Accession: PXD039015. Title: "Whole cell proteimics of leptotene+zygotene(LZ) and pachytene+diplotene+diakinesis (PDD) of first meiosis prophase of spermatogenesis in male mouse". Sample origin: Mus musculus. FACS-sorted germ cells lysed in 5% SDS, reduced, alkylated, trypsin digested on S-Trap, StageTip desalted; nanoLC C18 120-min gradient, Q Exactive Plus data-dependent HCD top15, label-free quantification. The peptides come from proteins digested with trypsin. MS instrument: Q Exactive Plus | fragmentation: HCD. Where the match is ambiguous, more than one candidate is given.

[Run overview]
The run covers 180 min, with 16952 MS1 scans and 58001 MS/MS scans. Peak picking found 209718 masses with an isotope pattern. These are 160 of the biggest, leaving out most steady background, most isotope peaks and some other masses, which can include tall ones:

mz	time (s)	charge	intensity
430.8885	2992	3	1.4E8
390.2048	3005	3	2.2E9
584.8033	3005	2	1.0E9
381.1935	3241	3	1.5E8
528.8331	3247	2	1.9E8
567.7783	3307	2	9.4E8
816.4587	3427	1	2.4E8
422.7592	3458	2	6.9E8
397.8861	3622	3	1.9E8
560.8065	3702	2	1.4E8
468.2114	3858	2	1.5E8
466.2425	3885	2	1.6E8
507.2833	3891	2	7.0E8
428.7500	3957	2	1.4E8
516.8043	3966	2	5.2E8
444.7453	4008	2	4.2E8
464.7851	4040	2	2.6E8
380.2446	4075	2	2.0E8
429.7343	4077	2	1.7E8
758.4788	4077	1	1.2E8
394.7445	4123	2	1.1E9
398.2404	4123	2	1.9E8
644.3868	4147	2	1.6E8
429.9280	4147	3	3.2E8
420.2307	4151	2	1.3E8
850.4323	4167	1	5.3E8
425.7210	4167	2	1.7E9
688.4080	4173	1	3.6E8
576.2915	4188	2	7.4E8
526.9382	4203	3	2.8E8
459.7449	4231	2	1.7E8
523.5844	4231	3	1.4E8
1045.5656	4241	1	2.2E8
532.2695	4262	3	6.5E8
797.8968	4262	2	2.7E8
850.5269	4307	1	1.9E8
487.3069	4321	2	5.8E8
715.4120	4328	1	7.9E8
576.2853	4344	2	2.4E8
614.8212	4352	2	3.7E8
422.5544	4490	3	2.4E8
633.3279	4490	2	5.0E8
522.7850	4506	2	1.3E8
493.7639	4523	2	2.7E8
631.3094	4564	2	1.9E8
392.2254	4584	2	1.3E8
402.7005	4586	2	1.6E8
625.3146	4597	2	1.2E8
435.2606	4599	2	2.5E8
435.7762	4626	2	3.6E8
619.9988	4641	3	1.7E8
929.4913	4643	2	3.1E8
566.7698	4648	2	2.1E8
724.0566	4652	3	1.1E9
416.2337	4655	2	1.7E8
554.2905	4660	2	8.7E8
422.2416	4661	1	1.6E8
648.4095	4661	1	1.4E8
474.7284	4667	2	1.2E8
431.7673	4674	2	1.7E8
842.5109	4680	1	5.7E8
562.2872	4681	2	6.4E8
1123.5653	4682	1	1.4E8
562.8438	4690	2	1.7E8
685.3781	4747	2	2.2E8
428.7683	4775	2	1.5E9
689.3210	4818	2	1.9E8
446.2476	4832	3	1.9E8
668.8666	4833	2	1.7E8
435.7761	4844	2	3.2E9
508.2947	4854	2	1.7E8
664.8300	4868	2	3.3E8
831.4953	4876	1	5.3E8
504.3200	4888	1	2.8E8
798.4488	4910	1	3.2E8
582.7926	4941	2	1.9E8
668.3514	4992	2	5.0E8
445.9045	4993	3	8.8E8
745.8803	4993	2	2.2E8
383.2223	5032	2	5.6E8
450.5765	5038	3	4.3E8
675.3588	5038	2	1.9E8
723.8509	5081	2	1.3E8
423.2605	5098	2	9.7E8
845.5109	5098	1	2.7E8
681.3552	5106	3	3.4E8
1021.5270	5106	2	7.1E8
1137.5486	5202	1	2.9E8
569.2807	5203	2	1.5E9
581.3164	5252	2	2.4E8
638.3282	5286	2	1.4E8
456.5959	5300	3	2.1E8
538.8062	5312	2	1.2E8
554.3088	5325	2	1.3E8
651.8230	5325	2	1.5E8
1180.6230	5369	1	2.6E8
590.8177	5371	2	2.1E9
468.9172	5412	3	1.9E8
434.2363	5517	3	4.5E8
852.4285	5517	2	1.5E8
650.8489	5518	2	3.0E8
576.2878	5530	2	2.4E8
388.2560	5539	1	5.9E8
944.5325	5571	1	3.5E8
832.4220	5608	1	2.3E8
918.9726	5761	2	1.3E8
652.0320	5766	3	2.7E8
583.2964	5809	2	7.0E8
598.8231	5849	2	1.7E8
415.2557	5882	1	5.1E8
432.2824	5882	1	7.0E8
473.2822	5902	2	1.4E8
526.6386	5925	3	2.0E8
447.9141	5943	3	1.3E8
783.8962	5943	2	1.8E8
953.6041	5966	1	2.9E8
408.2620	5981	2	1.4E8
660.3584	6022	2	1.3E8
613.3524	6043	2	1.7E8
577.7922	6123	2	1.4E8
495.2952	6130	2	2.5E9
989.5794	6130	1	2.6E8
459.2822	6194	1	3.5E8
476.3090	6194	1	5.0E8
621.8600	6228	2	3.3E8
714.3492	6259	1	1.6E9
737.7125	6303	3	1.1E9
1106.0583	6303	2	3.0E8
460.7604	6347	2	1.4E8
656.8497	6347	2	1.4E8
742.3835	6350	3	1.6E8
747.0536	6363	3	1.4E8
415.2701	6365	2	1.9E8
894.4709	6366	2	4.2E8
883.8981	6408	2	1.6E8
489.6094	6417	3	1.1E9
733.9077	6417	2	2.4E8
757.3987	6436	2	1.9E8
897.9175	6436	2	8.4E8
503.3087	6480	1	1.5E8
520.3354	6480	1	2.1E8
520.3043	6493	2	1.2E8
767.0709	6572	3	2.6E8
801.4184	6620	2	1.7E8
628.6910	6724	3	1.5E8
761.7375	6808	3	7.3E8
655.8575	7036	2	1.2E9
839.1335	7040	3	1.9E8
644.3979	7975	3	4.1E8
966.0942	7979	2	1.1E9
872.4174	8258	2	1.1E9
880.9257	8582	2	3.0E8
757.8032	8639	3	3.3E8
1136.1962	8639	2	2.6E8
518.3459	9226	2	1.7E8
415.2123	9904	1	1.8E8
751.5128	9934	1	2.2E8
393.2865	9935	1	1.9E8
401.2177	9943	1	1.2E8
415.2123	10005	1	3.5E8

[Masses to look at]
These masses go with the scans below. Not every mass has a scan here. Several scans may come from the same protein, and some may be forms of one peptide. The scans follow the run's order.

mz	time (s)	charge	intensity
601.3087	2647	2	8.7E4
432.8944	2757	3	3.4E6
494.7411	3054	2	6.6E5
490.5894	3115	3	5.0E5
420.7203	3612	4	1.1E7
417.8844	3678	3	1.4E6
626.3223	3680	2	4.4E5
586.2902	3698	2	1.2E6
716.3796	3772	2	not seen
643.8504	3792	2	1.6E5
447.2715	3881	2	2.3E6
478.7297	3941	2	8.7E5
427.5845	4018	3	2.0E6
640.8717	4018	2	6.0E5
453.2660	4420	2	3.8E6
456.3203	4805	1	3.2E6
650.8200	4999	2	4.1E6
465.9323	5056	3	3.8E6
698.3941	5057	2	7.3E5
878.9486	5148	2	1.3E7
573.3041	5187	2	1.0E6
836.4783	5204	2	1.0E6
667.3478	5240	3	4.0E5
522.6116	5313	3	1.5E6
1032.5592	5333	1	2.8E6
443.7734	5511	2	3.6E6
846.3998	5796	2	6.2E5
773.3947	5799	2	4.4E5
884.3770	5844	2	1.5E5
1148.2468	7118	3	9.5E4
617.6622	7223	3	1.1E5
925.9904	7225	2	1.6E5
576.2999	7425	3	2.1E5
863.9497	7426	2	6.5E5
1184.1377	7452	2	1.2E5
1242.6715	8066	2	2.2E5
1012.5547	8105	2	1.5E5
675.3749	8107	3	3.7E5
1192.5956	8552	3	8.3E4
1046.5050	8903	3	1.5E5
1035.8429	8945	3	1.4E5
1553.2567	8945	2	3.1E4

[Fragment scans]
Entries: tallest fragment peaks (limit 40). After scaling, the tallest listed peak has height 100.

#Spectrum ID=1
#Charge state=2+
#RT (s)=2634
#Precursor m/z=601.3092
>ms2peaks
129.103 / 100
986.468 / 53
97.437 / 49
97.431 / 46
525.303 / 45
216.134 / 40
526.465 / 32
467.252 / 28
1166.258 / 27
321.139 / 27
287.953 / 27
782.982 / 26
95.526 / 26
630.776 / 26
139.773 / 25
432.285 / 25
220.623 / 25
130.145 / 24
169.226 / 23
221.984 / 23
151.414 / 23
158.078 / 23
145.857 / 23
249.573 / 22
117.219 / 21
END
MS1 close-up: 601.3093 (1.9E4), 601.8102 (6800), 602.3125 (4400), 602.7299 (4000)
Ions assigned: none made
Likeliest peptide: no peptide assigned

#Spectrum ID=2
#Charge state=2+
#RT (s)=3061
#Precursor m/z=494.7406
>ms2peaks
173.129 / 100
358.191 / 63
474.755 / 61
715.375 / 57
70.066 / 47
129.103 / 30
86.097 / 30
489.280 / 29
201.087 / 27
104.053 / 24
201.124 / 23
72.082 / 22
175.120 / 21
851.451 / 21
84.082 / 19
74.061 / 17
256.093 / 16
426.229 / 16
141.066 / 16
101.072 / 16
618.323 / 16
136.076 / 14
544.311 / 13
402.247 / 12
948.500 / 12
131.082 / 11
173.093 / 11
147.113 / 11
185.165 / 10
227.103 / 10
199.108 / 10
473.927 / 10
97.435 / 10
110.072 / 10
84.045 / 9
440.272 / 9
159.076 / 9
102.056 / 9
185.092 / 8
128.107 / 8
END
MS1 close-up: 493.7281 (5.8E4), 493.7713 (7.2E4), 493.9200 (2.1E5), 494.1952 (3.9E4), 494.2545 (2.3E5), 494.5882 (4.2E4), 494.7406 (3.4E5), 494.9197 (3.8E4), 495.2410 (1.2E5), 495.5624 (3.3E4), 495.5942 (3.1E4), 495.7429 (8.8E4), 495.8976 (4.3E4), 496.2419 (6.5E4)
Ions assigned: [(70.066, "imm(P)"), (72.082, "imm(V)"), (84.045, "imm(E-H2O)"), (102.056, "imm(E)"), (131.082, "a2"), (141.066, "b2-H2O"), (159.076, "b2"), (175.120, "y1"), (256.093, "b3-H2O"), (358.191, "y7^2"), (402.247, "y4"), (489.280, "y5"), (618.323, "y6"), (715.375, "y7")]
Likeliest peptide: ASDPESGVAR 99%

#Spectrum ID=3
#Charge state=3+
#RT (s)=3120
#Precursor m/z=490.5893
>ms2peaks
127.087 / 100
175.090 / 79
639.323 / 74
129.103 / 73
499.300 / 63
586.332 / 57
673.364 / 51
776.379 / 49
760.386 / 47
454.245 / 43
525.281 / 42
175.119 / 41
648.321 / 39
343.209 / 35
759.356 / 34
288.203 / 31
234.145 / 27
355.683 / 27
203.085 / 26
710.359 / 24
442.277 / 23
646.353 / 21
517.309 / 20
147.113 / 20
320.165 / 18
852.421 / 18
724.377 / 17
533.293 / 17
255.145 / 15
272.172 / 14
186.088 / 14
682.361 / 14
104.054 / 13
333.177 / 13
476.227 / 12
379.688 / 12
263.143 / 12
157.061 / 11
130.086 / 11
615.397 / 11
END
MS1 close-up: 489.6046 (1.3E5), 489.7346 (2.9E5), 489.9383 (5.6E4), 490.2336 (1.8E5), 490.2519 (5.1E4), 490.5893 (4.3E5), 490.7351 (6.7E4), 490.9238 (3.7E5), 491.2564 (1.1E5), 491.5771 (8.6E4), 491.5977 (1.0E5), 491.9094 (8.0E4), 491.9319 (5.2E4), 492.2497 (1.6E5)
Ions assigned: [(175.119, "y1"), (186.088, "AN internal"), (255.145, "y2-NH3"), (263.143, "b5^2"), (272.172, "y2"), (320.165, "b6^2"), (343.209, "y3"), (355.683, "b7^2"), (442.277, "y4"), (454.245, "b4"), (499.300, "y5"), (525.281, "b5"), (586.332, "y6"), (639.323, "b6"), (648.321, "b14^2"), (673.364, "y7"), (682.361, "a7"), (710.359, "b7")]
Likeliest peptide: REPAANASSSGVAPR 99%

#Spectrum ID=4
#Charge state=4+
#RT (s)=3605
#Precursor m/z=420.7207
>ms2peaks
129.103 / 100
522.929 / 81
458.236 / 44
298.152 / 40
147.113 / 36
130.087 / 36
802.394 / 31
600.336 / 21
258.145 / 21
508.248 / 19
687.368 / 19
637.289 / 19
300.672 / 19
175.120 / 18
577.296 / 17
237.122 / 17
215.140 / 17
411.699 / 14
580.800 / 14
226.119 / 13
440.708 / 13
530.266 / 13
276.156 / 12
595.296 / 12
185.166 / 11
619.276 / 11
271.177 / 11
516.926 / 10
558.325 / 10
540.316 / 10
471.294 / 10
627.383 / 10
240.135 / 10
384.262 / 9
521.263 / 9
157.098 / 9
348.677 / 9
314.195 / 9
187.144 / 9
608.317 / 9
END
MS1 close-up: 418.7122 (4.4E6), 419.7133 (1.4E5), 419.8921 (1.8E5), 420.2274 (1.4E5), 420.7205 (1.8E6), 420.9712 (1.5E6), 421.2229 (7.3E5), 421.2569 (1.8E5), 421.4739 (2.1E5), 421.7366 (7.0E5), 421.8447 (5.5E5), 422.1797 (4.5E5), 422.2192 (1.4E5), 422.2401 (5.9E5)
Ions assigned: [(129.103, "y1-H2O"), (130.087, "y1-NH3"), (147.113, "y1"), (258.145, "y2-H2O"), (271.177, "GGK(+28.03) internal"), (276.156, "y2"), (384.262, "b4"), (440.708, "y7^2"), (508.248, "y4"), (522.929, "y14^3"), (619.276, "y5-H2O"), (637.289, "y5")]
Likeliest peptide: LGGK(+28.03)LSSEDKETMEK 80%

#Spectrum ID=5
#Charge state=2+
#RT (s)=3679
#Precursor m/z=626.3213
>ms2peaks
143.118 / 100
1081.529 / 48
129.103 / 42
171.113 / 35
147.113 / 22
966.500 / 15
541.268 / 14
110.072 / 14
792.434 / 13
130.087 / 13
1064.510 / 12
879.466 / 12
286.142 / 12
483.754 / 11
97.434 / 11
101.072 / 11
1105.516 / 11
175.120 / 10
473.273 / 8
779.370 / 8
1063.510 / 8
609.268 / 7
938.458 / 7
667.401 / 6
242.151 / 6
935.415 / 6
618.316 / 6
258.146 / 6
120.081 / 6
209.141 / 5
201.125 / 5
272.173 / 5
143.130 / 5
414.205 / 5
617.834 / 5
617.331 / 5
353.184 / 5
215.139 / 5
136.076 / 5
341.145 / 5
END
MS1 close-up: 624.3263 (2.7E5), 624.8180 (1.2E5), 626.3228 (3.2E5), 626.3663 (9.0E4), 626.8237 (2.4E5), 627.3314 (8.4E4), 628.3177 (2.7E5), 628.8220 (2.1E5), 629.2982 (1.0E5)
Ions assigned: [(101.072, "imm(Q)"), (129.103, "y1-H2O"), (130.087, "y1-NH3"), (136.076, "imm(Y)"), (143.118, "a2"), (147.113, "y1"), (171.113, "b2"), (258.146, "a3"), (286.142, "b3"), (473.273, "y4"), (483.754, "y8^2"), (541.268, "y9^2"), (779.370, "b7"), (792.434, "y6"), (879.466, "y7"), (966.500, "y8"), (1063.510, "y9-H2O"), (1064.510, "y9-NH3"), (1081.529, "y9"), (1105.516, "b10")]
Likeliest peptide: GIDSSYRPTQK 99%

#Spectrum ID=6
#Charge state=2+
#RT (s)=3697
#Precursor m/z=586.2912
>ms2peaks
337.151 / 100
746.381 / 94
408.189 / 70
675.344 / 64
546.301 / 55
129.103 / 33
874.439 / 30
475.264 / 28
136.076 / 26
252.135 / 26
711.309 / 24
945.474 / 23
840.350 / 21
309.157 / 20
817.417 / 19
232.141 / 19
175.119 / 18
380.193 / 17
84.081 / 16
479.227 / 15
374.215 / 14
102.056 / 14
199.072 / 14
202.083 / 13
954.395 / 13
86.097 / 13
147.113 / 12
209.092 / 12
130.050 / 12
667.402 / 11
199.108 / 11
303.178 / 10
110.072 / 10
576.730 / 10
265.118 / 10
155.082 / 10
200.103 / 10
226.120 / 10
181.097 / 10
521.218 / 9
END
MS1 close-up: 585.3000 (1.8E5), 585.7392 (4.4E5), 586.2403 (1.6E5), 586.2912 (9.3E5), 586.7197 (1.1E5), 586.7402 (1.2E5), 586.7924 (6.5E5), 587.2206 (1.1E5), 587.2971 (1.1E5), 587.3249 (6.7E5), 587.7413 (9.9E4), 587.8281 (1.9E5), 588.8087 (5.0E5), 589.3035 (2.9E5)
Ions assigned: [(102.056, "a1"), (175.119, "y1"), (199.108, "a2"), (200.103, "AGA internal"), (209.092, "b2-H2O"), (226.120, "PAG internal"), (232.141, "y2"), (303.178, "y3"), (337.151, "b4-H2O"), (374.215, "y4"), (408.189, "b5-H2O"), (475.264, "y5"), (479.227, "b6-H2O"), (546.301, "y6"), (675.344, "y7"), (746.381, "y8"), (817.417, "y9"), (874.439, "y10"), (945.474, "y11")]
Likeliest peptide: EPAGAAEATAAGR 99%

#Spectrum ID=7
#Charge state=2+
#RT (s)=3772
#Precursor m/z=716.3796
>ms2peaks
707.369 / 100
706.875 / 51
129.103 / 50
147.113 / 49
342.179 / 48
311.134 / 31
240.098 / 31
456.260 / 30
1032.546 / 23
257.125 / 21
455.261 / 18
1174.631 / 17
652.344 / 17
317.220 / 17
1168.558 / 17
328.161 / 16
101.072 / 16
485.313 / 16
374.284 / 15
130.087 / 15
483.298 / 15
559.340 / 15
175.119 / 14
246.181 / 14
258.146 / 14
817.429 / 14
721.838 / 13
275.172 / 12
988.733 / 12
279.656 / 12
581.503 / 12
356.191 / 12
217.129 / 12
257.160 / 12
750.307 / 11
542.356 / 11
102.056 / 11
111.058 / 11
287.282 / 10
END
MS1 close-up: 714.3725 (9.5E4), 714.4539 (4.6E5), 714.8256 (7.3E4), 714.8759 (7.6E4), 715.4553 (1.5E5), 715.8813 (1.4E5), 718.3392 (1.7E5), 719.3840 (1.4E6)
Ions assigned: [(101.072, "a1"), (102.056, "imm(E)"), (129.103, "y1-H2O"), (130.087, "y1-NH3"), (147.113, "y1"), (240.098, "b2-NH3"), (246.181, "y2"), (257.125, "b2"), (258.146, "KE internal"), (311.134, "b3-NH3"), (317.220, "y3"), (328.161, "b3"), (559.340, "y5"), (706.875, "prec-H2O^2"), (707.369, "prec-NH3^2"), (817.429, "y7"), (1032.546, "y9"), (1168.558, "b11-NH3"), (1174.631, "y11")]
Likeliest peptide: QQAASKEELEAVK as its M+1 isotope 99%

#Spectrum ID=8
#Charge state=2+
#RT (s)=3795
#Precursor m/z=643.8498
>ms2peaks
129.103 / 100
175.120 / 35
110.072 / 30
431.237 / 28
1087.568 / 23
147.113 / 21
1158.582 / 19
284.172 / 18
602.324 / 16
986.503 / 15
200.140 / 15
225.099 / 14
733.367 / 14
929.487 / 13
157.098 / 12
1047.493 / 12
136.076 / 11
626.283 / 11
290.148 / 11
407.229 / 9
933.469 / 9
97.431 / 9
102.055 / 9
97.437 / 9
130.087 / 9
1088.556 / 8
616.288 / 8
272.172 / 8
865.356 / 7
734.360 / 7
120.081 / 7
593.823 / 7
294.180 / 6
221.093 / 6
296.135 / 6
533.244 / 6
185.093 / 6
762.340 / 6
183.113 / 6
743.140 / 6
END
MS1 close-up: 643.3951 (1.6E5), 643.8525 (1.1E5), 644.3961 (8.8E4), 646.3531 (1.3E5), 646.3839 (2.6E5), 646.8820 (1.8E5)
Ions assigned: [(102.055, "imm(E)"), (175.120, "y1"), (183.113, "b2-NH3"), (200.140, "b2"), (602.324, "y5"), (733.367, "y6"), (929.487, "y8"), (986.503, "y9"), (1087.568, "y10"), (1158.582, "y11")]
Likeliest peptide: KATGPVMEQAVR 99%

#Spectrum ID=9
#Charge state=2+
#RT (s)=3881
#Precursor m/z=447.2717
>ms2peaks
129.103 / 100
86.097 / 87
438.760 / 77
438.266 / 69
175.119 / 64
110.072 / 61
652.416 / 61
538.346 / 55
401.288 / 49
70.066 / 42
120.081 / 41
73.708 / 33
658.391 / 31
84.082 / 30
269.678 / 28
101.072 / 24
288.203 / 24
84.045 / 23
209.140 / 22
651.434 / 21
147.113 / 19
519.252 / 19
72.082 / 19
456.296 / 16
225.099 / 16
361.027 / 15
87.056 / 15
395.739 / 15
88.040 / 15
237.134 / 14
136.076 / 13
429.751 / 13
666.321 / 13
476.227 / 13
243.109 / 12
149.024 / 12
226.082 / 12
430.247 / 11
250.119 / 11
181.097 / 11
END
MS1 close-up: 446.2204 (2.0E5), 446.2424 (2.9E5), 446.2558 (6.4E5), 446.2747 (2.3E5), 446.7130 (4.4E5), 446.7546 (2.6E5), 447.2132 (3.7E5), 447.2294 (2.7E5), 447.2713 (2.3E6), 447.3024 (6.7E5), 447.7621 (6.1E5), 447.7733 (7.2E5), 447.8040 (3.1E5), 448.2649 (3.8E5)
Ions assigned: [(84.045, "imm(Q-NH3)"), (86.097, "imm(L/I)"), (87.056, "imm(N)"), (101.072, "a1"), (110.072, "imm(H)"), (175.119, "y1"), (225.099, "b2-H2O"), (226.082, "b2-NH3"), (243.109, "b2"), (269.678, "y4^2"), (288.203, "y2"), (401.288, "y3"), (438.266, "prec-H2O^2"), (438.760, "prec-NH3^2"), (476.227, "b4-NH3"), (538.346, "y4"), (651.434, "y5")]
Likeliest peptide: QNIHLIR 99%

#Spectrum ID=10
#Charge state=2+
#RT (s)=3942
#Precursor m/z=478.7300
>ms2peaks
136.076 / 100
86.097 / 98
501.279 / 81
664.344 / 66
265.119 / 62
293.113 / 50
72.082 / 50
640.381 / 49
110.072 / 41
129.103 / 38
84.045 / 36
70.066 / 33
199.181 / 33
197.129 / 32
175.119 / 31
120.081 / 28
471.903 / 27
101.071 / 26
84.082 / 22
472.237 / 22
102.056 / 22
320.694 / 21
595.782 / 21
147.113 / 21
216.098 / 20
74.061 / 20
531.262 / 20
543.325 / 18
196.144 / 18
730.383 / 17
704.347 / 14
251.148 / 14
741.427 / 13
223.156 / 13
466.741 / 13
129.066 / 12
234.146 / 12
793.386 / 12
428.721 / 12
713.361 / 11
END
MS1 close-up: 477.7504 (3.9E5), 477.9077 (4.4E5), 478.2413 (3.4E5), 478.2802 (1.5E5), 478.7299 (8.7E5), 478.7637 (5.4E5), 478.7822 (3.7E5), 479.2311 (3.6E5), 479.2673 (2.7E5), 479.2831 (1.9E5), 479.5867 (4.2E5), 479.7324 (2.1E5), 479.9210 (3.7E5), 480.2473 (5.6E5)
Ions assigned: [(70.066, "imm(P)"), (74.061, "imm(T)"), (84.045, "imm(E-H2O)"), (101.071, "imm(Q)"), (102.056, "imm(E)"), (136.076, "imm(Y)"), (175.119, "y1"), (265.119, "a2"), (293.113, "b2"), (501.279, "y4"), (664.344, "y5"), (793.386, "y6")]
Likeliest peptide: YEYPTQR 98%

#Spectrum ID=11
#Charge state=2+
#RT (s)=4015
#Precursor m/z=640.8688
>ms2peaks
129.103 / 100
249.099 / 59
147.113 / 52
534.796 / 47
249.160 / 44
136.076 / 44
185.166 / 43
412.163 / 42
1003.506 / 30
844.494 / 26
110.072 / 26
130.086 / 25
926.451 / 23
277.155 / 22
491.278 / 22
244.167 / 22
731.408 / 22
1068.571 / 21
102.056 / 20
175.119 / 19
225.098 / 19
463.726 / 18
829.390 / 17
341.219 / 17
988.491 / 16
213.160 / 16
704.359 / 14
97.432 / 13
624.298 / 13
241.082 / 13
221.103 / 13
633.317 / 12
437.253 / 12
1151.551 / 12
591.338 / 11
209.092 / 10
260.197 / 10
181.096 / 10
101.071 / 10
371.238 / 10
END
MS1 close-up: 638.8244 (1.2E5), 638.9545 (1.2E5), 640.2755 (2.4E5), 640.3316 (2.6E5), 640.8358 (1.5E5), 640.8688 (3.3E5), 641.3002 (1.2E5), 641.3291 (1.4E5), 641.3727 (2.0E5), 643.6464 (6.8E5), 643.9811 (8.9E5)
Ions assigned: [(101.071, "imm(Q)"), (110.072, "imm(H)"), (129.103, "y1-H2O"), (130.086, "y1-NH3"), (147.113, "y1"), (185.166, "a2"), (213.160, "b2"), (260.197, "y2"), (437.253, "b4"), (491.278, "y8^2"), (534.796, "y9^2"), (591.338, "y10^2"), (731.408, "y6"), (844.494, "y7")]
Likeliest peptide: VLSHLQQNTLK 90%

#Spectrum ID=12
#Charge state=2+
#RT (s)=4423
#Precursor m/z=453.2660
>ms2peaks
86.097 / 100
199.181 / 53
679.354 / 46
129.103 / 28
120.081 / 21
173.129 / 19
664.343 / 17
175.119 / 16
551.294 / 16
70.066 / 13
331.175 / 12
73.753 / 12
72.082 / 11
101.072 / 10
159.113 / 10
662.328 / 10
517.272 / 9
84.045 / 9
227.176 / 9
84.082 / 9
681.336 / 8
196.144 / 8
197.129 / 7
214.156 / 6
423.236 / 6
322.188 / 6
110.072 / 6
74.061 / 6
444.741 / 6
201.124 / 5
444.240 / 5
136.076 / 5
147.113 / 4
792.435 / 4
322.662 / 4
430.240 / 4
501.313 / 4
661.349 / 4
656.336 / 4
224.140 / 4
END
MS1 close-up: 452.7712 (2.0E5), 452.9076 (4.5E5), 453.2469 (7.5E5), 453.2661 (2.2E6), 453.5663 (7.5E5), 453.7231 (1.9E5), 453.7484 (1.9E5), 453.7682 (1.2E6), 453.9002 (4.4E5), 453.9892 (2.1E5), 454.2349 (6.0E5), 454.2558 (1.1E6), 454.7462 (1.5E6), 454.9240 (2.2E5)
Ions assigned: [(74.061, "imm(T)"), (84.045, "imm(Q-NH3)"), (86.097, "imm(L/I)"), (101.072, "imm(Q)"), (120.081, "imm(F)"), (175.119, "y1"), (199.181, "a2"), (227.176, "b2"), (322.188, "y2"), (331.175, "y5-H2O^2"), (423.236, "y3"), (551.294, "y4"), (661.349, "y5-H2O"), (662.328, "y5-NH3"), (679.354, "y5"), (792.435, "y6")]
Likeliest peptide: LIQQTFR 99%

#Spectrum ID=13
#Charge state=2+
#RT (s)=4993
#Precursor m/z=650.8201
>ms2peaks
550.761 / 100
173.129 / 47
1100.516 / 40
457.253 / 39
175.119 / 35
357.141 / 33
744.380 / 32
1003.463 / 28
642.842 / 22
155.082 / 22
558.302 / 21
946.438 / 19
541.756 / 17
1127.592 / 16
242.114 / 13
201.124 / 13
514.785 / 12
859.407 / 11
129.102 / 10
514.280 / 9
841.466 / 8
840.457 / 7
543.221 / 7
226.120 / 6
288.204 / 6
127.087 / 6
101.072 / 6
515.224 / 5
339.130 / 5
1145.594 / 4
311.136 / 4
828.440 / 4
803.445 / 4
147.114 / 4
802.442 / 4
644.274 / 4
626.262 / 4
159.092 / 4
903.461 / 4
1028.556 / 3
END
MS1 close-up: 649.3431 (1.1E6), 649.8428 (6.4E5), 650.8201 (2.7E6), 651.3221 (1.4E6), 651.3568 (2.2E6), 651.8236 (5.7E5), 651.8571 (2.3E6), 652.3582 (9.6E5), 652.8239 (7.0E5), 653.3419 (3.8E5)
Ions assigned: [(127.087, "PG-CO internal"), (155.082, "PG internal"), (159.092, "imm(W)"), (173.129, "a2"), (175.119, "y1"), (201.124, "b2"), (242.114, "PGS internal"), (357.141, "PGSD internal"), (457.253, "y4"), (541.756, "y10-H2O^2"), (543.221, "PGSDW internal"), (550.761, "y10^2"), (558.302, "y5"), (744.380, "y6"), (859.407, "y7"), (946.438, "y8"), (1003.463, "y9"), (1100.516, "y10")]
Likeliest peptide: TVPGSDWTPNAR 99%

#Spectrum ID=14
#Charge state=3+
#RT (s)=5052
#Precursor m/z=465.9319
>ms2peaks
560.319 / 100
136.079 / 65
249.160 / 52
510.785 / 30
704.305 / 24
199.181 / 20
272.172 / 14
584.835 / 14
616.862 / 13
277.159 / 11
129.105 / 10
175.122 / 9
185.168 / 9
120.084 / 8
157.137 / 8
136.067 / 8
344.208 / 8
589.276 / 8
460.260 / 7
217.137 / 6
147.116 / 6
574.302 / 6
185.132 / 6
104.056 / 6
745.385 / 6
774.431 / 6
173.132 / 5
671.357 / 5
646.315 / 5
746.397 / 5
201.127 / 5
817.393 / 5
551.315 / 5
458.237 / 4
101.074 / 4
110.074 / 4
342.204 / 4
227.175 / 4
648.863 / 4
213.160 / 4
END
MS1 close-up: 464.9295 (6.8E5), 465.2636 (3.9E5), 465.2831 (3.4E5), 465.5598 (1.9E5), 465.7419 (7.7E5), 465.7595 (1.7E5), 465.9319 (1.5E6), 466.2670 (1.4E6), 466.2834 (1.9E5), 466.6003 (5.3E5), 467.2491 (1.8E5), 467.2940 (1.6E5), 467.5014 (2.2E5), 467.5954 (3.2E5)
Ions assigned: [(136.079, "imm(Y)"), (175.122, "y1"), (213.160, "IV internal"), (249.160, "a2"), (272.172, "y2"), (277.159, "b2"), (460.260, "y7^2"), (510.785, "y8^2"), (551.315, "y9-H2O^2"), (560.319, "y9^2"), (616.862, "y10^2"), (774.431, "y6-NH3")]
Likeliest peptide: YIVTQYSLRPR 99%

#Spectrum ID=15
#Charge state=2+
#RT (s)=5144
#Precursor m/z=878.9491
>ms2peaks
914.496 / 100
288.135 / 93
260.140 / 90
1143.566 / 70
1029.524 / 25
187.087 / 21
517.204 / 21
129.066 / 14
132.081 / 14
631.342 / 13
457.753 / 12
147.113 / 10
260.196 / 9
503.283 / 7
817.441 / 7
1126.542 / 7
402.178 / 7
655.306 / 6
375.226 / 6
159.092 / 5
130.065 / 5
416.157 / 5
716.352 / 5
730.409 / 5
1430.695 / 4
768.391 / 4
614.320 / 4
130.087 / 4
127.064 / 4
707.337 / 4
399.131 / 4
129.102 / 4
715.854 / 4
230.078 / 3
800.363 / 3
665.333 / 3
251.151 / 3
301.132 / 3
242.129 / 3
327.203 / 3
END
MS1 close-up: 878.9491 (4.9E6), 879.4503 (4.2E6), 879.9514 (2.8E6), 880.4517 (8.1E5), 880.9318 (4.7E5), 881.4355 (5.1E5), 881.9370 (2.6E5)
Ions assigned: [(129.102, "y1-H2O"), (130.087, "y1-NH3"), (147.113, "y1"), (159.092, "imm(W)"), (230.078, "ND internal"), (260.140, "TW-CO internal"), (260.196, "y2"), (288.135, "TW internal"), (301.132, "WN internal"), (375.226, "y3"), (402.178, "TWN internal"), (416.157, "WND internal"), (457.753, "y8^2"), (503.283, "y4"), (517.204, "TWND internal"), (614.320, "y5-NH3"), (631.342, "y5"), (655.306, "PSVQQD internal"), (665.333, "y11^2"), (707.337, "y12-NH3^2"), (715.854, "y12^2"), (716.352, "y12^2 iso1"), (730.409, "y6"), (817.441, "y7"), (914.496, "y8"), (1029.524, "y9"), (1143.566, "y10"), (1430.695, "y12")]
Likeliest peptide: IGRTWNDPSVQQDIK 90%

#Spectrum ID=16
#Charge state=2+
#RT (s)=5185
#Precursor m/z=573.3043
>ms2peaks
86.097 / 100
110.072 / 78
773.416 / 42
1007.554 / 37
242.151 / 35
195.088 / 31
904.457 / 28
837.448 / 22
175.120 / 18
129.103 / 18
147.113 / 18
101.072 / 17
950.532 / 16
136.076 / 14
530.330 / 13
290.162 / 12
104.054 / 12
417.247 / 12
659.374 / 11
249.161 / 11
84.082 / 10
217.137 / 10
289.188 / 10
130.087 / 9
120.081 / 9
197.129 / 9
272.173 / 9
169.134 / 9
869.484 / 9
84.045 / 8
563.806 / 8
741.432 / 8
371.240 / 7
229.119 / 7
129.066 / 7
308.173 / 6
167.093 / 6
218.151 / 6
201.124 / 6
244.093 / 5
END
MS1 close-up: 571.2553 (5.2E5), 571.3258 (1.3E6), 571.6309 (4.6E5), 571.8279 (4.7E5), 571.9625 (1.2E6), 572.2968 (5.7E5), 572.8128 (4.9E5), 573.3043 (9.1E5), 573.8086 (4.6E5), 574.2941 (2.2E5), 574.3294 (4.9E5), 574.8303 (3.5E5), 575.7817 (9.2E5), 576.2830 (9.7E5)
Ions assigned: [(84.045, "imm(E-H2O)"), (84.082, "imm(K-NH3)"), (86.097, "imm(L/I)"), (101.072, "a2"), (104.054, "imm(M)"), (129.066, "b2"), (129.103, "y1-H2O"), (130.087, "y1-NH3"), (147.113, "y1"), (201.124, "y2-NH3"), (218.151, "y2"), (242.151, "b3"), (244.093, "NE internal"), (289.188, "y3"), (417.247, "y4"), (530.330, "y5"), (659.374, "y6"), (773.416, "y7"), (904.457, "y8")]
Likeliest peptide: GALMNEIQAAK 99%

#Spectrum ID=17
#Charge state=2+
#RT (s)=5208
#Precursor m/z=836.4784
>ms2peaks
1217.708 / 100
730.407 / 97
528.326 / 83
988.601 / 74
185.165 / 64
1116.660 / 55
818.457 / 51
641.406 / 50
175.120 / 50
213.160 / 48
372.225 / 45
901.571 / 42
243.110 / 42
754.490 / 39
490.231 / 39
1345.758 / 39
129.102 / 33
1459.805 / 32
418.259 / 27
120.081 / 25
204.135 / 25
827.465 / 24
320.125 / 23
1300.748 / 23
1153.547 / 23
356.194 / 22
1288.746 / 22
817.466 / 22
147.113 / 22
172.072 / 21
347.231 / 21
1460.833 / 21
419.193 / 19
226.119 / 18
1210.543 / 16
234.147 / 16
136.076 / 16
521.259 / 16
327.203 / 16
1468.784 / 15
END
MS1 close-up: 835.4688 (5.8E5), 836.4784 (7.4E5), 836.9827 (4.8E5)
Ions assigned: [(120.081, "imm(F)"), (129.102, "y1-H2O"), (147.113, "y1"), (172.072, "NG internal"), (185.165, "a2"), (213.160, "b2"), (226.119, "PQ internal"), (243.110, "NGA internal"), (327.203, "b3"), (372.225, "y3"), (528.326, "y4"), (641.406, "y5"), (730.407, "y13^2"), (754.490, "y6"), (827.465, "prec-H2O^2"), (901.571, "y7"), (988.601, "y8"), (1116.660, "y9"), (1217.708, "y10"), (1288.746, "y11"), (1300.748, "b12"), (1345.758, "y12"), (1459.805, "y13")]
Likeliest peptide: LVNGATQSFIIRPQK 90%

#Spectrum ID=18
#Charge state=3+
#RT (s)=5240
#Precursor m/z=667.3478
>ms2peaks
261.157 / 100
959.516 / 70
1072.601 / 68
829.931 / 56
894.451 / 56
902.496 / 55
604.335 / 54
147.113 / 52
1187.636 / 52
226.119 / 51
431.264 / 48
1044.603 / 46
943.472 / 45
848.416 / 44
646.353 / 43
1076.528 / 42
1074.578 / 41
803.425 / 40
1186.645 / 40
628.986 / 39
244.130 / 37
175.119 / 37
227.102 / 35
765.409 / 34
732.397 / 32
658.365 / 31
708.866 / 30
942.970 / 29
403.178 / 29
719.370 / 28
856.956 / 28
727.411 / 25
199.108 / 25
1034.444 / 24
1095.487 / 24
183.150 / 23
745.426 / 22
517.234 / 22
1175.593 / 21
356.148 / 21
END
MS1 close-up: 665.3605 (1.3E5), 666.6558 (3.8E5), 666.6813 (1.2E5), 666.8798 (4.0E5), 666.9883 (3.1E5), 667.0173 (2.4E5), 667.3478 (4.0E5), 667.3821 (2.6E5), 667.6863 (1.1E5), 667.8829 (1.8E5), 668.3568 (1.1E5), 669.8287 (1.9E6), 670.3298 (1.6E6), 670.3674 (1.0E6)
Ions assigned: none made
Likeliest peptide: unassigned

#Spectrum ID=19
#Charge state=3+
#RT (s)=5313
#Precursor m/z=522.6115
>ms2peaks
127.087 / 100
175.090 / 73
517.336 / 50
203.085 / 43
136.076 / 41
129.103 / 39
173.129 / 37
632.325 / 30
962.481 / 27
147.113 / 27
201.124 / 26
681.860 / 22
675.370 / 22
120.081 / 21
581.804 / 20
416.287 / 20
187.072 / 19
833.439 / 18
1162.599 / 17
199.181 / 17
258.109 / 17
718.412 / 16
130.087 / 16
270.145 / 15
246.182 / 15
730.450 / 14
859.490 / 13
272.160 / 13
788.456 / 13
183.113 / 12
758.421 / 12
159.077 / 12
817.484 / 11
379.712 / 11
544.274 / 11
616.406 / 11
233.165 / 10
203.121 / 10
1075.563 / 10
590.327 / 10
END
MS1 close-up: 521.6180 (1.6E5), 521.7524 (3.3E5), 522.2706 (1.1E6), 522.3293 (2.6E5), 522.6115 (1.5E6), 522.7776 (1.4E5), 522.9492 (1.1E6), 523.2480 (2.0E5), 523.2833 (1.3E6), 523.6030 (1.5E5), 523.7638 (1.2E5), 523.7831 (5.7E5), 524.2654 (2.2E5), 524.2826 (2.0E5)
Ions assigned: [(129.103, "y1-H2O"), (130.087, "y1-NH3"), (136.076, "imm(Y)"), (147.113, "y1"), (246.182, "y2"), (272.160, "TGL internal"), (416.287, "y4"), (517.336, "y5"), (544.274, "b5"), (616.406, "y6"), (730.450, "y7"), (859.490, "y8")]
Likeliest peptide: SNDKVYENVTGLVK 99%

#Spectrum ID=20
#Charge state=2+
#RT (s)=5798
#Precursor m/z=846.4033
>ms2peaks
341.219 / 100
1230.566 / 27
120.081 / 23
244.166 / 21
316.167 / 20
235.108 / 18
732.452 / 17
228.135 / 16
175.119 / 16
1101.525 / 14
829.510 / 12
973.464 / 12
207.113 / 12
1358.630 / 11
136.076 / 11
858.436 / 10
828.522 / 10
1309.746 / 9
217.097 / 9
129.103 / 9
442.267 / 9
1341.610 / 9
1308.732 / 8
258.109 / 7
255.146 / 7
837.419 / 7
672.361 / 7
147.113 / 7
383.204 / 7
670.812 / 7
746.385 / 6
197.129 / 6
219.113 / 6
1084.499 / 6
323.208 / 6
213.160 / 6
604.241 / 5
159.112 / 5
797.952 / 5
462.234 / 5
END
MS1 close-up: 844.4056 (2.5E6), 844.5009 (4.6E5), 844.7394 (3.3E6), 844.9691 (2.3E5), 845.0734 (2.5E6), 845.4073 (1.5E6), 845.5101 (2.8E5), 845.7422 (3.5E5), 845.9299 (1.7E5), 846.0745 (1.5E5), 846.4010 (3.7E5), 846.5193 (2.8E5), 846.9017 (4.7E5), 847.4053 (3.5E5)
Ions assigned: [(120.081, "imm(F)"), (129.103, "y1-H2O"), (147.113, "y1"), (207.113, "a2"), (217.097, "b2-H2O"), (228.135, "VQ internal"), (235.108, "b2"), (244.166, "y2"), (258.109, "QE internal"), (316.167, "b3-H2O"), (323.208, "y3-H2O"), (341.219, "y3"), (442.267, "y4"), (462.234, "b4"), (670.812, "y11-H2O^2"), (672.361, "y6"), (858.436, "y7"), (973.464, "y8"), (1084.499, "y9-NH3"), (1101.525, "y9"), (1230.566, "y10"), (1341.610, "y11-NH3"), (1358.630, "y11")]
Likeliest peptide: FSVQEQDWETTPPK 99%

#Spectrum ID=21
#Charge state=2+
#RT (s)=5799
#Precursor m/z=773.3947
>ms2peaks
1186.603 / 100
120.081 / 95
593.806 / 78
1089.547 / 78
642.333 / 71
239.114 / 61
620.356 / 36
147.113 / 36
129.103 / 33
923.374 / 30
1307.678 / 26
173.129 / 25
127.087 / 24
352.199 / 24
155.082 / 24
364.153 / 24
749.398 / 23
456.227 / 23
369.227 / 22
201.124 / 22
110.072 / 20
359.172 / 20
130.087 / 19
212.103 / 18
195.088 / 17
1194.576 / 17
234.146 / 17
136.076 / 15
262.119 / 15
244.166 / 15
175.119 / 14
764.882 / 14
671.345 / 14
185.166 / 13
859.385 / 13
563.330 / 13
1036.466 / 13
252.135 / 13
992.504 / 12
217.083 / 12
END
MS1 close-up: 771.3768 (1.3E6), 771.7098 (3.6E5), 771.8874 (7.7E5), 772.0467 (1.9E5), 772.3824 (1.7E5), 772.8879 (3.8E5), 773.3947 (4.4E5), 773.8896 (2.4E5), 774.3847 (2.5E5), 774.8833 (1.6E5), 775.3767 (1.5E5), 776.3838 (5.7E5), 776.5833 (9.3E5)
Ions assigned: [(120.081, "imm(F)"), (127.087, "GP-CO internal"), (155.082, "GP internal"), (175.119, "y1"), (212.103, "GGP internal"), (252.135, "GPP internal"), (262.119, "b3"), (352.199, "y3-NH3"), (359.172, "b4"), (369.227, "y3"), (456.227, "b5"), (563.330, "y5"), (593.806, "y11^2"), (620.356, "y6"), (642.333, "y12^2"), (749.398, "y7"), (992.504, "y9"), (1089.547, "y10"), (1186.603, "y11")]
Likeliest peptide: FGGPPPGWEGPPPPR as its M+1 isotope 90%

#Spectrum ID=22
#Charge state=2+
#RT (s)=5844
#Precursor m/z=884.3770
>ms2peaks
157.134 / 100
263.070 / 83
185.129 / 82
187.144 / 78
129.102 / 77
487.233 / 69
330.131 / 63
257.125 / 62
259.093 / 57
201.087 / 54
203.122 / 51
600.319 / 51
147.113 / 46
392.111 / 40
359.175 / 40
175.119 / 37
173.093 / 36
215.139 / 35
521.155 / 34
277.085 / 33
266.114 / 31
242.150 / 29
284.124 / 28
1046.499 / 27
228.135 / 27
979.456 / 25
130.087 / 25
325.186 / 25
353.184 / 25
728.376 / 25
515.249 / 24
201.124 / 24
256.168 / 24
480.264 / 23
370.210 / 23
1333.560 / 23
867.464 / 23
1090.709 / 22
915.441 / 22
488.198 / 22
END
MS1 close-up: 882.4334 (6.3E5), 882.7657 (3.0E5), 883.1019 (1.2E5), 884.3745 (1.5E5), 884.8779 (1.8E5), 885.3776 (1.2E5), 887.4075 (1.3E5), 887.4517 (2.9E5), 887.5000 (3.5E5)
Ions assigned: [(203.122, "a2"), (359.175, "b3"), (487.233, "b4"), (600.319, "b5"), (728.376, "b6")]
Likeliest peptide: MVQQLQEDVDM(+15.99)EEAS 90%

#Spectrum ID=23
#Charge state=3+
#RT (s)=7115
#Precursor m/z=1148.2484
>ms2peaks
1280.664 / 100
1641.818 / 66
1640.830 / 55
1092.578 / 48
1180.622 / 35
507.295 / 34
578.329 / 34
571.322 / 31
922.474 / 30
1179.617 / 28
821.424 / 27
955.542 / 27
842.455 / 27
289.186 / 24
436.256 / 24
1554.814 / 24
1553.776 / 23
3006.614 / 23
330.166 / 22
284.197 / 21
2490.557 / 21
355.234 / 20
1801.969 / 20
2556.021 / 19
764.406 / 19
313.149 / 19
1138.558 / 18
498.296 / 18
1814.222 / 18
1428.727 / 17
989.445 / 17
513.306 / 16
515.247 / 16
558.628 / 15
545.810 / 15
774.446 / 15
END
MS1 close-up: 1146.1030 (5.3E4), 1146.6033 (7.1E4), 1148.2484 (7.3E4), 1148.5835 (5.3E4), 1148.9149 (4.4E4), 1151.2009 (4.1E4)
Ions assigned: [(289.186, "y3"), (330.166, "b3"), (436.256, "y4"), (507.295, "y5"), (578.329, "y6"), (764.406, "y7"), (821.424, "y8"), (842.455, "b8"), (922.474, "y9"), (955.542, "b9"), (1092.578, "y11"), (1179.617, "y12"), (1180.622, "y12 iso1"), (1280.664, "y13"), (1553.776, "y16"), (1640.830, "y17")]
Likeliest peptide: TEVKPSTVISGNSSSNNVSSSVTSGLTGWAAFAAK as its M+1 isotope 80%

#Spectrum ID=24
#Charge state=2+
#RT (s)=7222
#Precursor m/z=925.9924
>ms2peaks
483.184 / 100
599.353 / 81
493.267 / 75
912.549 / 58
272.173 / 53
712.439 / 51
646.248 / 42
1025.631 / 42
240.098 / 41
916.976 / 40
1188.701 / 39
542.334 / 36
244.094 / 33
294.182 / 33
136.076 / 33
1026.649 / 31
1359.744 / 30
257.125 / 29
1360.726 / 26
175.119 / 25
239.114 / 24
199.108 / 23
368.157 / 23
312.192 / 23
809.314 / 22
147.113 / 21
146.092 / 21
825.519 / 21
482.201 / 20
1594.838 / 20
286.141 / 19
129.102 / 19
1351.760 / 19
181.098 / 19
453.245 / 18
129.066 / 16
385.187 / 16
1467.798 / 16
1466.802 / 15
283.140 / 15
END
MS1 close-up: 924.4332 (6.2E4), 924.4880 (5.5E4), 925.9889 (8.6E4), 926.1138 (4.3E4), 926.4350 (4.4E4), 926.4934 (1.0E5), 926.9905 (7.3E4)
Ions assigned: [(129.102, "y1-H2O"), (136.076, "imm(Y)"), (147.113, "y1"), (239.114, "b2-H2O"), (240.098, "b2-NH3"), (244.094, "QD internal"), (257.125, "b2"), (283.140, "PAN internal"), (368.157, "b3-NH3"), (385.187, "b3"), (482.201, "b4-H2O"), (483.184, "b4-NH3"), (542.334, "y5"), (599.353, "y6"), (646.248, "b5-NH3"), (712.439, "y7"), (809.314, "b6-NH3"), (825.519, "y8"), (912.549, "y9"), (916.976, "prec-H2O^2"), (1025.631, "y10"), (1188.701, "y11"), (1351.760, "y12"), (1466.802, "y13"), (1467.798, "y13 iso1"), (1594.838, "y14")]
Likeliest peptide: QQQDYYLSILGPANIK 99%

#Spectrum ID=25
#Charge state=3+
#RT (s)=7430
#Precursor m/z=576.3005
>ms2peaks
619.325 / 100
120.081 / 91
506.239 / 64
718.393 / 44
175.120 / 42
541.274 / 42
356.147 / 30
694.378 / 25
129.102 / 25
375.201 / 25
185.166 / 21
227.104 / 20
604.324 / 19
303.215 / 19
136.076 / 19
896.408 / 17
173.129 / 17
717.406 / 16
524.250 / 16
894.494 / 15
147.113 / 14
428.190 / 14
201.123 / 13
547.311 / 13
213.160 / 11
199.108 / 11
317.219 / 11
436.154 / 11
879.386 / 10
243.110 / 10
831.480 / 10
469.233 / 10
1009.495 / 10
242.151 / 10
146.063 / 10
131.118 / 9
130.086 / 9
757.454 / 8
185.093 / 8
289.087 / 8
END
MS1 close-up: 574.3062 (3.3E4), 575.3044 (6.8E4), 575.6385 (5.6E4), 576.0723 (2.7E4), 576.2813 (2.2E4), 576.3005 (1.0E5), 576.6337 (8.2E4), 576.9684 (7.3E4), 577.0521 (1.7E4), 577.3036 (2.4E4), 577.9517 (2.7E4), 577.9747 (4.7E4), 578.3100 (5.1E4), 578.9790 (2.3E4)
Ions assigned: [(175.120, "y1"), (185.166, "LV-CO internal"), (199.108, "PE-CO internal"), (213.160, "LV internal"), (227.104, "PE internal"), (243.110, "NQ internal"), (356.147, "PEE internal"), (375.201, "y3"), (428.190, "b4"), (469.233, "IPEE internal"), (506.239, "y4"), (524.250, "b5-NH3"), (541.274, "b5"), (619.325, "y5"), (718.393, "y6"), (831.480, "y7"), (879.386, "b8-NH3"), (896.408, "b8"), (1009.495, "b9")]
Likeliest peptide: ANQNIPEELVLMAER 99%

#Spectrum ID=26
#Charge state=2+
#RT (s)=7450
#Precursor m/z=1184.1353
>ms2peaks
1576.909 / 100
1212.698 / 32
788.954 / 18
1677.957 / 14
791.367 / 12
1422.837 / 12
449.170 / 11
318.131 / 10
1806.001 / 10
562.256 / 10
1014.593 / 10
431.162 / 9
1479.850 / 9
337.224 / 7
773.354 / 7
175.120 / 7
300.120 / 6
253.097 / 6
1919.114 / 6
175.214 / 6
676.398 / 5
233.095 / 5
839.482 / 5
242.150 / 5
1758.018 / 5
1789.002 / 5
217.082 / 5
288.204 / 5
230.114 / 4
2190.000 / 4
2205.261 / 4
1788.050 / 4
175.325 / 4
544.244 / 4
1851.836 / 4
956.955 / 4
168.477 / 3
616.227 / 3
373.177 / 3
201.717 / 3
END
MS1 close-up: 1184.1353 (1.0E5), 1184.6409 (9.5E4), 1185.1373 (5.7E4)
Ions assigned: [(175.120, "y1"), (217.082, "b2"), (230.114, "QT internal"), (233.095, "TM internal"), (242.150, "IQ internal"), (288.204, "y2"), (300.120, "b3-H2O"), (318.131, "b3"), (431.162, "b4-H2O"), (449.170, "b4"), (544.244, "b5-H2O"), (562.256, "b5"), (676.398, "y6"), (773.354, "b7-H2O"), (788.954, "y15^2"), (791.367, "b7"), (839.482, "y16^2"), (1014.593, "y9"), (1212.698, "y11"), (1422.837, "y13"), (1479.850, "y14"), (1576.909, "y15"), (1677.957, "y16"), (1789.002, "y17-NH3"), (1806.001, "y17"), (1919.114, "y18")]
Likeliest peptide: TDTMIQTPGPLPTPQLTSTVLR 99%

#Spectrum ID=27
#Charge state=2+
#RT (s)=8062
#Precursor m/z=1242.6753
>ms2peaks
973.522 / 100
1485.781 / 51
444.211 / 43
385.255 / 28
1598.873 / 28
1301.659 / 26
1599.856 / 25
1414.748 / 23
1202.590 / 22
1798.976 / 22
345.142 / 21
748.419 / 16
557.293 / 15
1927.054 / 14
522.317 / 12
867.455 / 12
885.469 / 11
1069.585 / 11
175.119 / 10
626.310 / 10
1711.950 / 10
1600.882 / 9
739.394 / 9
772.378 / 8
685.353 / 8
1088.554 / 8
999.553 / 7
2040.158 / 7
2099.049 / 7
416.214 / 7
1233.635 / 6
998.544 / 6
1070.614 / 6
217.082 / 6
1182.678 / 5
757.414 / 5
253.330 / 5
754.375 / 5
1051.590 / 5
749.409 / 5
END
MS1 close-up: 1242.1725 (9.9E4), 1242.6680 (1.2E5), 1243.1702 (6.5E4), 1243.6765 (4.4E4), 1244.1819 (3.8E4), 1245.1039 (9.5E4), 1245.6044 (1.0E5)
Ions assigned: none made
Likeliest peptide: no confident match

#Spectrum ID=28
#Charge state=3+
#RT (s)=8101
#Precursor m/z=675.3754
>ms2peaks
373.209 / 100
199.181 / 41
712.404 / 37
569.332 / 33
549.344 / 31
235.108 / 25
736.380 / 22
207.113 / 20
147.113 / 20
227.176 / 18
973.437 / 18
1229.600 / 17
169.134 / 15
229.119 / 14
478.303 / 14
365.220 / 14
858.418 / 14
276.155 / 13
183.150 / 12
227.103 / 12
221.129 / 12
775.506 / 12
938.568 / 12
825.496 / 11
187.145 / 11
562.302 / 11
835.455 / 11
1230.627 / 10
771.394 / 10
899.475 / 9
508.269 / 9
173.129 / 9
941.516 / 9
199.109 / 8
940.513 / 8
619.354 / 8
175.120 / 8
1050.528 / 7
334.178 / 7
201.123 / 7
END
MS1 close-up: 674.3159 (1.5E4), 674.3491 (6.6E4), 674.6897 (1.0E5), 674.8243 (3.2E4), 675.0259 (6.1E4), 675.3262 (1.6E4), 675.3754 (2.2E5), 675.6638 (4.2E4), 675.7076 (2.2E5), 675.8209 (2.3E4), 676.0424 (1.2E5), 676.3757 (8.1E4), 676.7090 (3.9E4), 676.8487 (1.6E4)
Ions assigned: [(147.113, "y1"), (199.109, "PE-CO internal"), (199.181, "a2"), (201.123, "LD-CO internal"), (207.113, "AY-CO internal"), (227.103, "PE internal"), (227.176, "b2"), (229.119, "LD internal"), (235.108, "AY internal"), (276.155, "y2"), (365.220, "LPPG internal"), (373.209, "y3"), (478.303, "b5"), (549.344, "PPGLLA internal"), (569.332, "y5"), (771.394, "y7"), (775.506, "b8"), (858.418, "y8"), (899.475, "y17^2"), (938.568, "b9"), (973.437, "y9")]
Likeliest peptide: ILPPGLLAYLDSSDPVPEK 99%

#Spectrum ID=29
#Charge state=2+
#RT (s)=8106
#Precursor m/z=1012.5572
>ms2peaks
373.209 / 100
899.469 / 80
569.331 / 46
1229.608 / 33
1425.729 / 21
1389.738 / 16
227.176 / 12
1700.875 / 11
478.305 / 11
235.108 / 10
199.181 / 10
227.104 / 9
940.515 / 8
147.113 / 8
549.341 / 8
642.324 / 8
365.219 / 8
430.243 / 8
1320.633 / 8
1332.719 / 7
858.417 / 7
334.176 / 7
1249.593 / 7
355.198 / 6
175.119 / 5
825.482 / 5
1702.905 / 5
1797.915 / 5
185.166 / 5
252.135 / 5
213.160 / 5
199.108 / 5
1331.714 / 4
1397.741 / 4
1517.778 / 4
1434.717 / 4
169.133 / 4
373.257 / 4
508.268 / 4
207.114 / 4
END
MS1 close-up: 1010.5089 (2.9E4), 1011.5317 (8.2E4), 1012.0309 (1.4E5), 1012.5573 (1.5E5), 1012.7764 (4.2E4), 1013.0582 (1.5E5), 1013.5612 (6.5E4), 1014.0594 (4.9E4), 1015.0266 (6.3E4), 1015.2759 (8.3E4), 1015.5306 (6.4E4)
The same neutral mass as scan 28, in a different charge state and at about the same time. The peaks in common include that scan's b2, b5, y1, y3, y5, y8 and y17^2.
Ions assigned: [(147.113, "y1"), (199.108, "PE-CO internal"), (199.181, "a2"), (207.114, "AY-CO internal"), (227.104, "PE internal"), (227.176, "b2"), (235.108, "AY internal"), (252.135, "PPG internal"), (355.198, "y3-H2O"), (365.219, "LPPG internal"), (373.209, "y3"), (478.305, "b5"), (549.341, "PPGLLA internal"), (569.331, "y5"), (858.417, "y8"), (899.469, "y17^2"), (1249.593, "y11"), (1320.633, "y12"), (1700.875, "y16"), (1797.915, "y17")]
Likeliest peptide: ILPPGLLAYLDSSDPVPEK 99%

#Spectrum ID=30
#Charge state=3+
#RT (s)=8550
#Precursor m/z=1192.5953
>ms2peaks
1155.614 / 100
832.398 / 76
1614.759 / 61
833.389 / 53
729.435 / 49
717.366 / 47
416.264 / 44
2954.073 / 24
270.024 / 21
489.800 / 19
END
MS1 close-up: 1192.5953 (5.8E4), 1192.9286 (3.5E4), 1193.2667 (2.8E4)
Ions assigned: [(416.264, "y3"), (717.366, "y5"), (729.435, "b7"), (832.398, "y6"), (1155.614, "y9"), (1614.759, "y13")]
Likeliest peptide: VGIIAFQPTVGADTSTSESVTDDQPLIDWDQIR as its M+1 isotope 60%

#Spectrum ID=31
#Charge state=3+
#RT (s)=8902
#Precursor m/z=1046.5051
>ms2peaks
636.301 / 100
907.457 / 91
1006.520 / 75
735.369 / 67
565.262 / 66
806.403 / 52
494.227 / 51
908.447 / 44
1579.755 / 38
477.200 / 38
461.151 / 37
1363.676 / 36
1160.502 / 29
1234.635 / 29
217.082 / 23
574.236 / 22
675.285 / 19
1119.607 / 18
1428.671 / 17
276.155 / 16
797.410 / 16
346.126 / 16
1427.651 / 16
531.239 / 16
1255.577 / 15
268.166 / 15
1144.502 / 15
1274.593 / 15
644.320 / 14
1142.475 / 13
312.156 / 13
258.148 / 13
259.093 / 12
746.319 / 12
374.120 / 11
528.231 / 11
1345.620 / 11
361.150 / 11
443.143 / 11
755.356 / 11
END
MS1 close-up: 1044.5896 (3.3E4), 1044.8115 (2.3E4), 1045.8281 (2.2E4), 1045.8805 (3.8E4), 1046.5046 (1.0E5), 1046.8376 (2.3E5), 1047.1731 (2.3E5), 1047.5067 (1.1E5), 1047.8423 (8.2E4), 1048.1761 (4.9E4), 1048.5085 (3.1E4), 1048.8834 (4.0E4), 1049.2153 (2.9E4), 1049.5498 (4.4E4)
Ions assigned: [(217.082, "SE internal"), (258.148, "y2-H2O"), (259.093, "EE internal"), (276.155, "y2"), (346.126, "SEE internal"), (361.150, "AAW(+31.99) internal"), (374.120, "EED internal"), (461.151, "SEED internal"), (477.200, "y3-NH3"), (494.227, "y3"), (531.239, "b5"), (565.262, "y4"), (636.301, "y5"), (644.320, "b6"), (735.369, "y6"), (755.356, "b7-H2O"), (806.403, "y7"), (907.457, "y8"), (1006.520, "y9"), (1119.607, "y10"), (1142.475, "b10-H2O"), (1160.502, "b10"), (1234.635, "y11"), (1255.577, "b11-H2O"), (1363.676, "y12"), (1427.651, "b13-H2O"), (1579.755, "y14")]
Likeliest peptide: TVSNELEEEELATLSEEDIVTAVAAW(+31.99)EK 90%

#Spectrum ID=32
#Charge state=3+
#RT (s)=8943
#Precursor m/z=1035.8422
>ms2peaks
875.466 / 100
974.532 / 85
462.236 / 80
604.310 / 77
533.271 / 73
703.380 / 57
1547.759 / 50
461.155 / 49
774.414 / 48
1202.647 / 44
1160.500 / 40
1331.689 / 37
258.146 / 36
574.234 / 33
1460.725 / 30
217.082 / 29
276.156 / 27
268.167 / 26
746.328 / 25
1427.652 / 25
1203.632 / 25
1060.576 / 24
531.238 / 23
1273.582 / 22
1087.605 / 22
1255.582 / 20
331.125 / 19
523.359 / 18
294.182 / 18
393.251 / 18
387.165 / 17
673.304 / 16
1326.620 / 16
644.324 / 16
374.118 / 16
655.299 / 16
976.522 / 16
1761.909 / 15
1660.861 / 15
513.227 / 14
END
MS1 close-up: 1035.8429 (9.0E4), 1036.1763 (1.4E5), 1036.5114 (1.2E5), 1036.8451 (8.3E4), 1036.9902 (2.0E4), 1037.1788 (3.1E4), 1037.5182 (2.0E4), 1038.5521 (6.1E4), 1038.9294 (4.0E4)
Against scan 31, the neutral mass is about 31.99 Da lighter. The peaks in common include scan 31's b5, b6, b10 and y2. Moved by the same mass: that scan's y3 to 462.236, y4 to 533.271, y5 to 604.310, y6 to 703.380, y7 to 774.414.
Ions assigned: [(217.082, "SE internal"), (258.146, "y2-H2O"), (276.156, "y2"), (331.125, "SNE internal"), (374.118, "EED internal"), (387.165, "AWE internal"), (461.155, "SEED internal"), (462.236, "y3"), (513.227, "b5-H2O"), (531.238, "b5"), (533.271, "y4"), (604.310, "y5"), (644.324, "b6"), (703.380, "y6"), (774.414, "y7"), (875.466, "y8"), (974.532, "y9"), (1087.605, "y10"), (1160.500, "b10"), (1202.647, "y11"), (1255.582, "b11-H2O"), (1273.582, "b11"), (1326.620, "b12-H2O"), (1331.689, "y12"), (1427.652, "b13-H2O"), (1460.725, "y13"), (1547.759, "y14"), (1660.861, "y15"), (1761.909, "y16")]
Likeliest peptide: TVSNELEEEELATLSEEDIVTAVAAWEK 99%

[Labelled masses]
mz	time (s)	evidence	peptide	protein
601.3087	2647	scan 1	unknown	-
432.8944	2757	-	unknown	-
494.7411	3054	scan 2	ASDPESGVAR	Ddx56
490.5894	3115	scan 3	REPAANASSSGVAPR	Ddx43
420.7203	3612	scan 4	LGGK(+28.03)LSSEDKETMEK (uncertain)	Hspa5, if the peptide is right
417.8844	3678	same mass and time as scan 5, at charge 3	GIDSSYRPTQK	Ints12
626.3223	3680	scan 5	GIDSSYRPTQK	Ints12
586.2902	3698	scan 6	EPAGAAEATAAGR	Ddx43
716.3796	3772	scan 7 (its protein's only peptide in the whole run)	QQAASKEELEAVK as its M+1 isotope	Rabgap1l (or a close relative) (rests on one peptide)
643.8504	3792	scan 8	KATGPVMEQAVR	Ddx56
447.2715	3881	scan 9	QNIHLIR	Rsl24d1
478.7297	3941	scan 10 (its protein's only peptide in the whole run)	YEYPTQR	Dnaaf10 (rests on one peptide)
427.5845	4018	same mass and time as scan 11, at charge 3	VLSHLQQNTLK	Ddx56
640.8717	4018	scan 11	VLSHLQQNTLK	Ddx56
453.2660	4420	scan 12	LIQQTFR	Ptk2
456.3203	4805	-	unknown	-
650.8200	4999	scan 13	TVPGSDWTPNAR	Mars1
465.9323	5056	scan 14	YIVTQYSLRPR	Lbr
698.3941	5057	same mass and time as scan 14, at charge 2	YIVTQYSLRPR	Lbr
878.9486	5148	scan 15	IGRTWNDPSVQQDIK	Hspa5
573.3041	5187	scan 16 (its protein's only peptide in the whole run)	GALMNEIQAAK	Rabgap1l (rests on one peptide)
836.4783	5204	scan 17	LVNGATQSFIIRPQK	Ptk2
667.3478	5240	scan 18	unknown	-
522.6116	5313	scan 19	SNDKVYENVTGLVK	Ptk2
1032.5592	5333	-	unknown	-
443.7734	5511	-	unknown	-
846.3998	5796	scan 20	FSVQEQDWETTPPK	Emg1
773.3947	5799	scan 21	FGGPPPGWEGPPPPR as its M+1 isotope	-
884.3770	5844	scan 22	MVQQLQEDVDM(+15.99)EEAS	Rsl24d1
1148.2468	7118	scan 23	TEVKPSTVISGNSSSNNVSSSVTSGLTGWAAFAAK as its M+1 isotope (uncertain)	Ints12, if the peptide is right
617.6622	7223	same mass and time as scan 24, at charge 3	QQQDYYLSILGPANIK	Usp8
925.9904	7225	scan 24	QQQDYYLSILGPANIK	Usp8
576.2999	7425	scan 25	ANQNIPEELVLMAER	Ddx43
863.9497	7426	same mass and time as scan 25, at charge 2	ANQNIPEELVLMAER	Ddx43
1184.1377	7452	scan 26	TDTMIQTPGPLPTPQLTSTVLR	Stag1
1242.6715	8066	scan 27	unknown	-
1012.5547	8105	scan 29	ILPPGLLAYLDSSDPVPEK	Dnajc13
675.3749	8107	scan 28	ILPPGLLAYLDSSDPVPEK	Dnajc13
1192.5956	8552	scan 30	VGIIAFQPTVGADTSTSESVTDDQPLIDWDQIR as its M+1 isotope (uncertain)	Ddx43, if the peptide is right
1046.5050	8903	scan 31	TVSNELEEEELATLSEEDIVTAVAAW(+31.99)EK	Mars1
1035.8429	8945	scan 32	TVSNELEEEELATLSEEDIVTAVAAWEK	Mars1
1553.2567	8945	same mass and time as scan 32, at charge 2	TVSNELEEEELATLSEEDIVTAVAAWEK	Mars1

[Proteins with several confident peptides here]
- Scans 2, 8 and 11: 3 peptides of Probable ATP-dependent RNA helicase DDX56 (Ddx56, Q9D0R4). These scans cover residues 73-84, 145-155 and 338-347 of its 546 residues.
- Scans 3, 6 and 25: 3 peptides of RNA helicase (Ddx43, D3Z6P9). These scans cover residues 4-18, 52-64 and 607-621 of its 646 residues. Scan 30 may belong here too.
- Scans 7 and 16: 2 peptides of Isoform 3 of Rab GTPase-activating protein 1-like (Rabgap1l, A6H6A9-3). These scans cover residues 242-254 and 327-337 of its 370 residues. 1 of the peptides could also come from a close relative.
- Scans 9 and 22: 2 peptides of Probable ribosome biogenesis protein RLP24 (Rsl24d1, Q99L28). These scans cover residues 129-135 and 149-163 of its 163 residues.
- Scans 12, 17 and 19: 3 peptides of Focal adhesion kinase 1 (Ptk2, P34152). These scans cover residues 223-229, 350-364 and 920-933 of its 1052 residues.
- Scans 13, 31 and 32: 2 peptides of Methionine--tRNA ligase, cytoplasmic (Mars1, Q68FL6). These scans cover residues 217-244 and 470-481 of its 902 residues.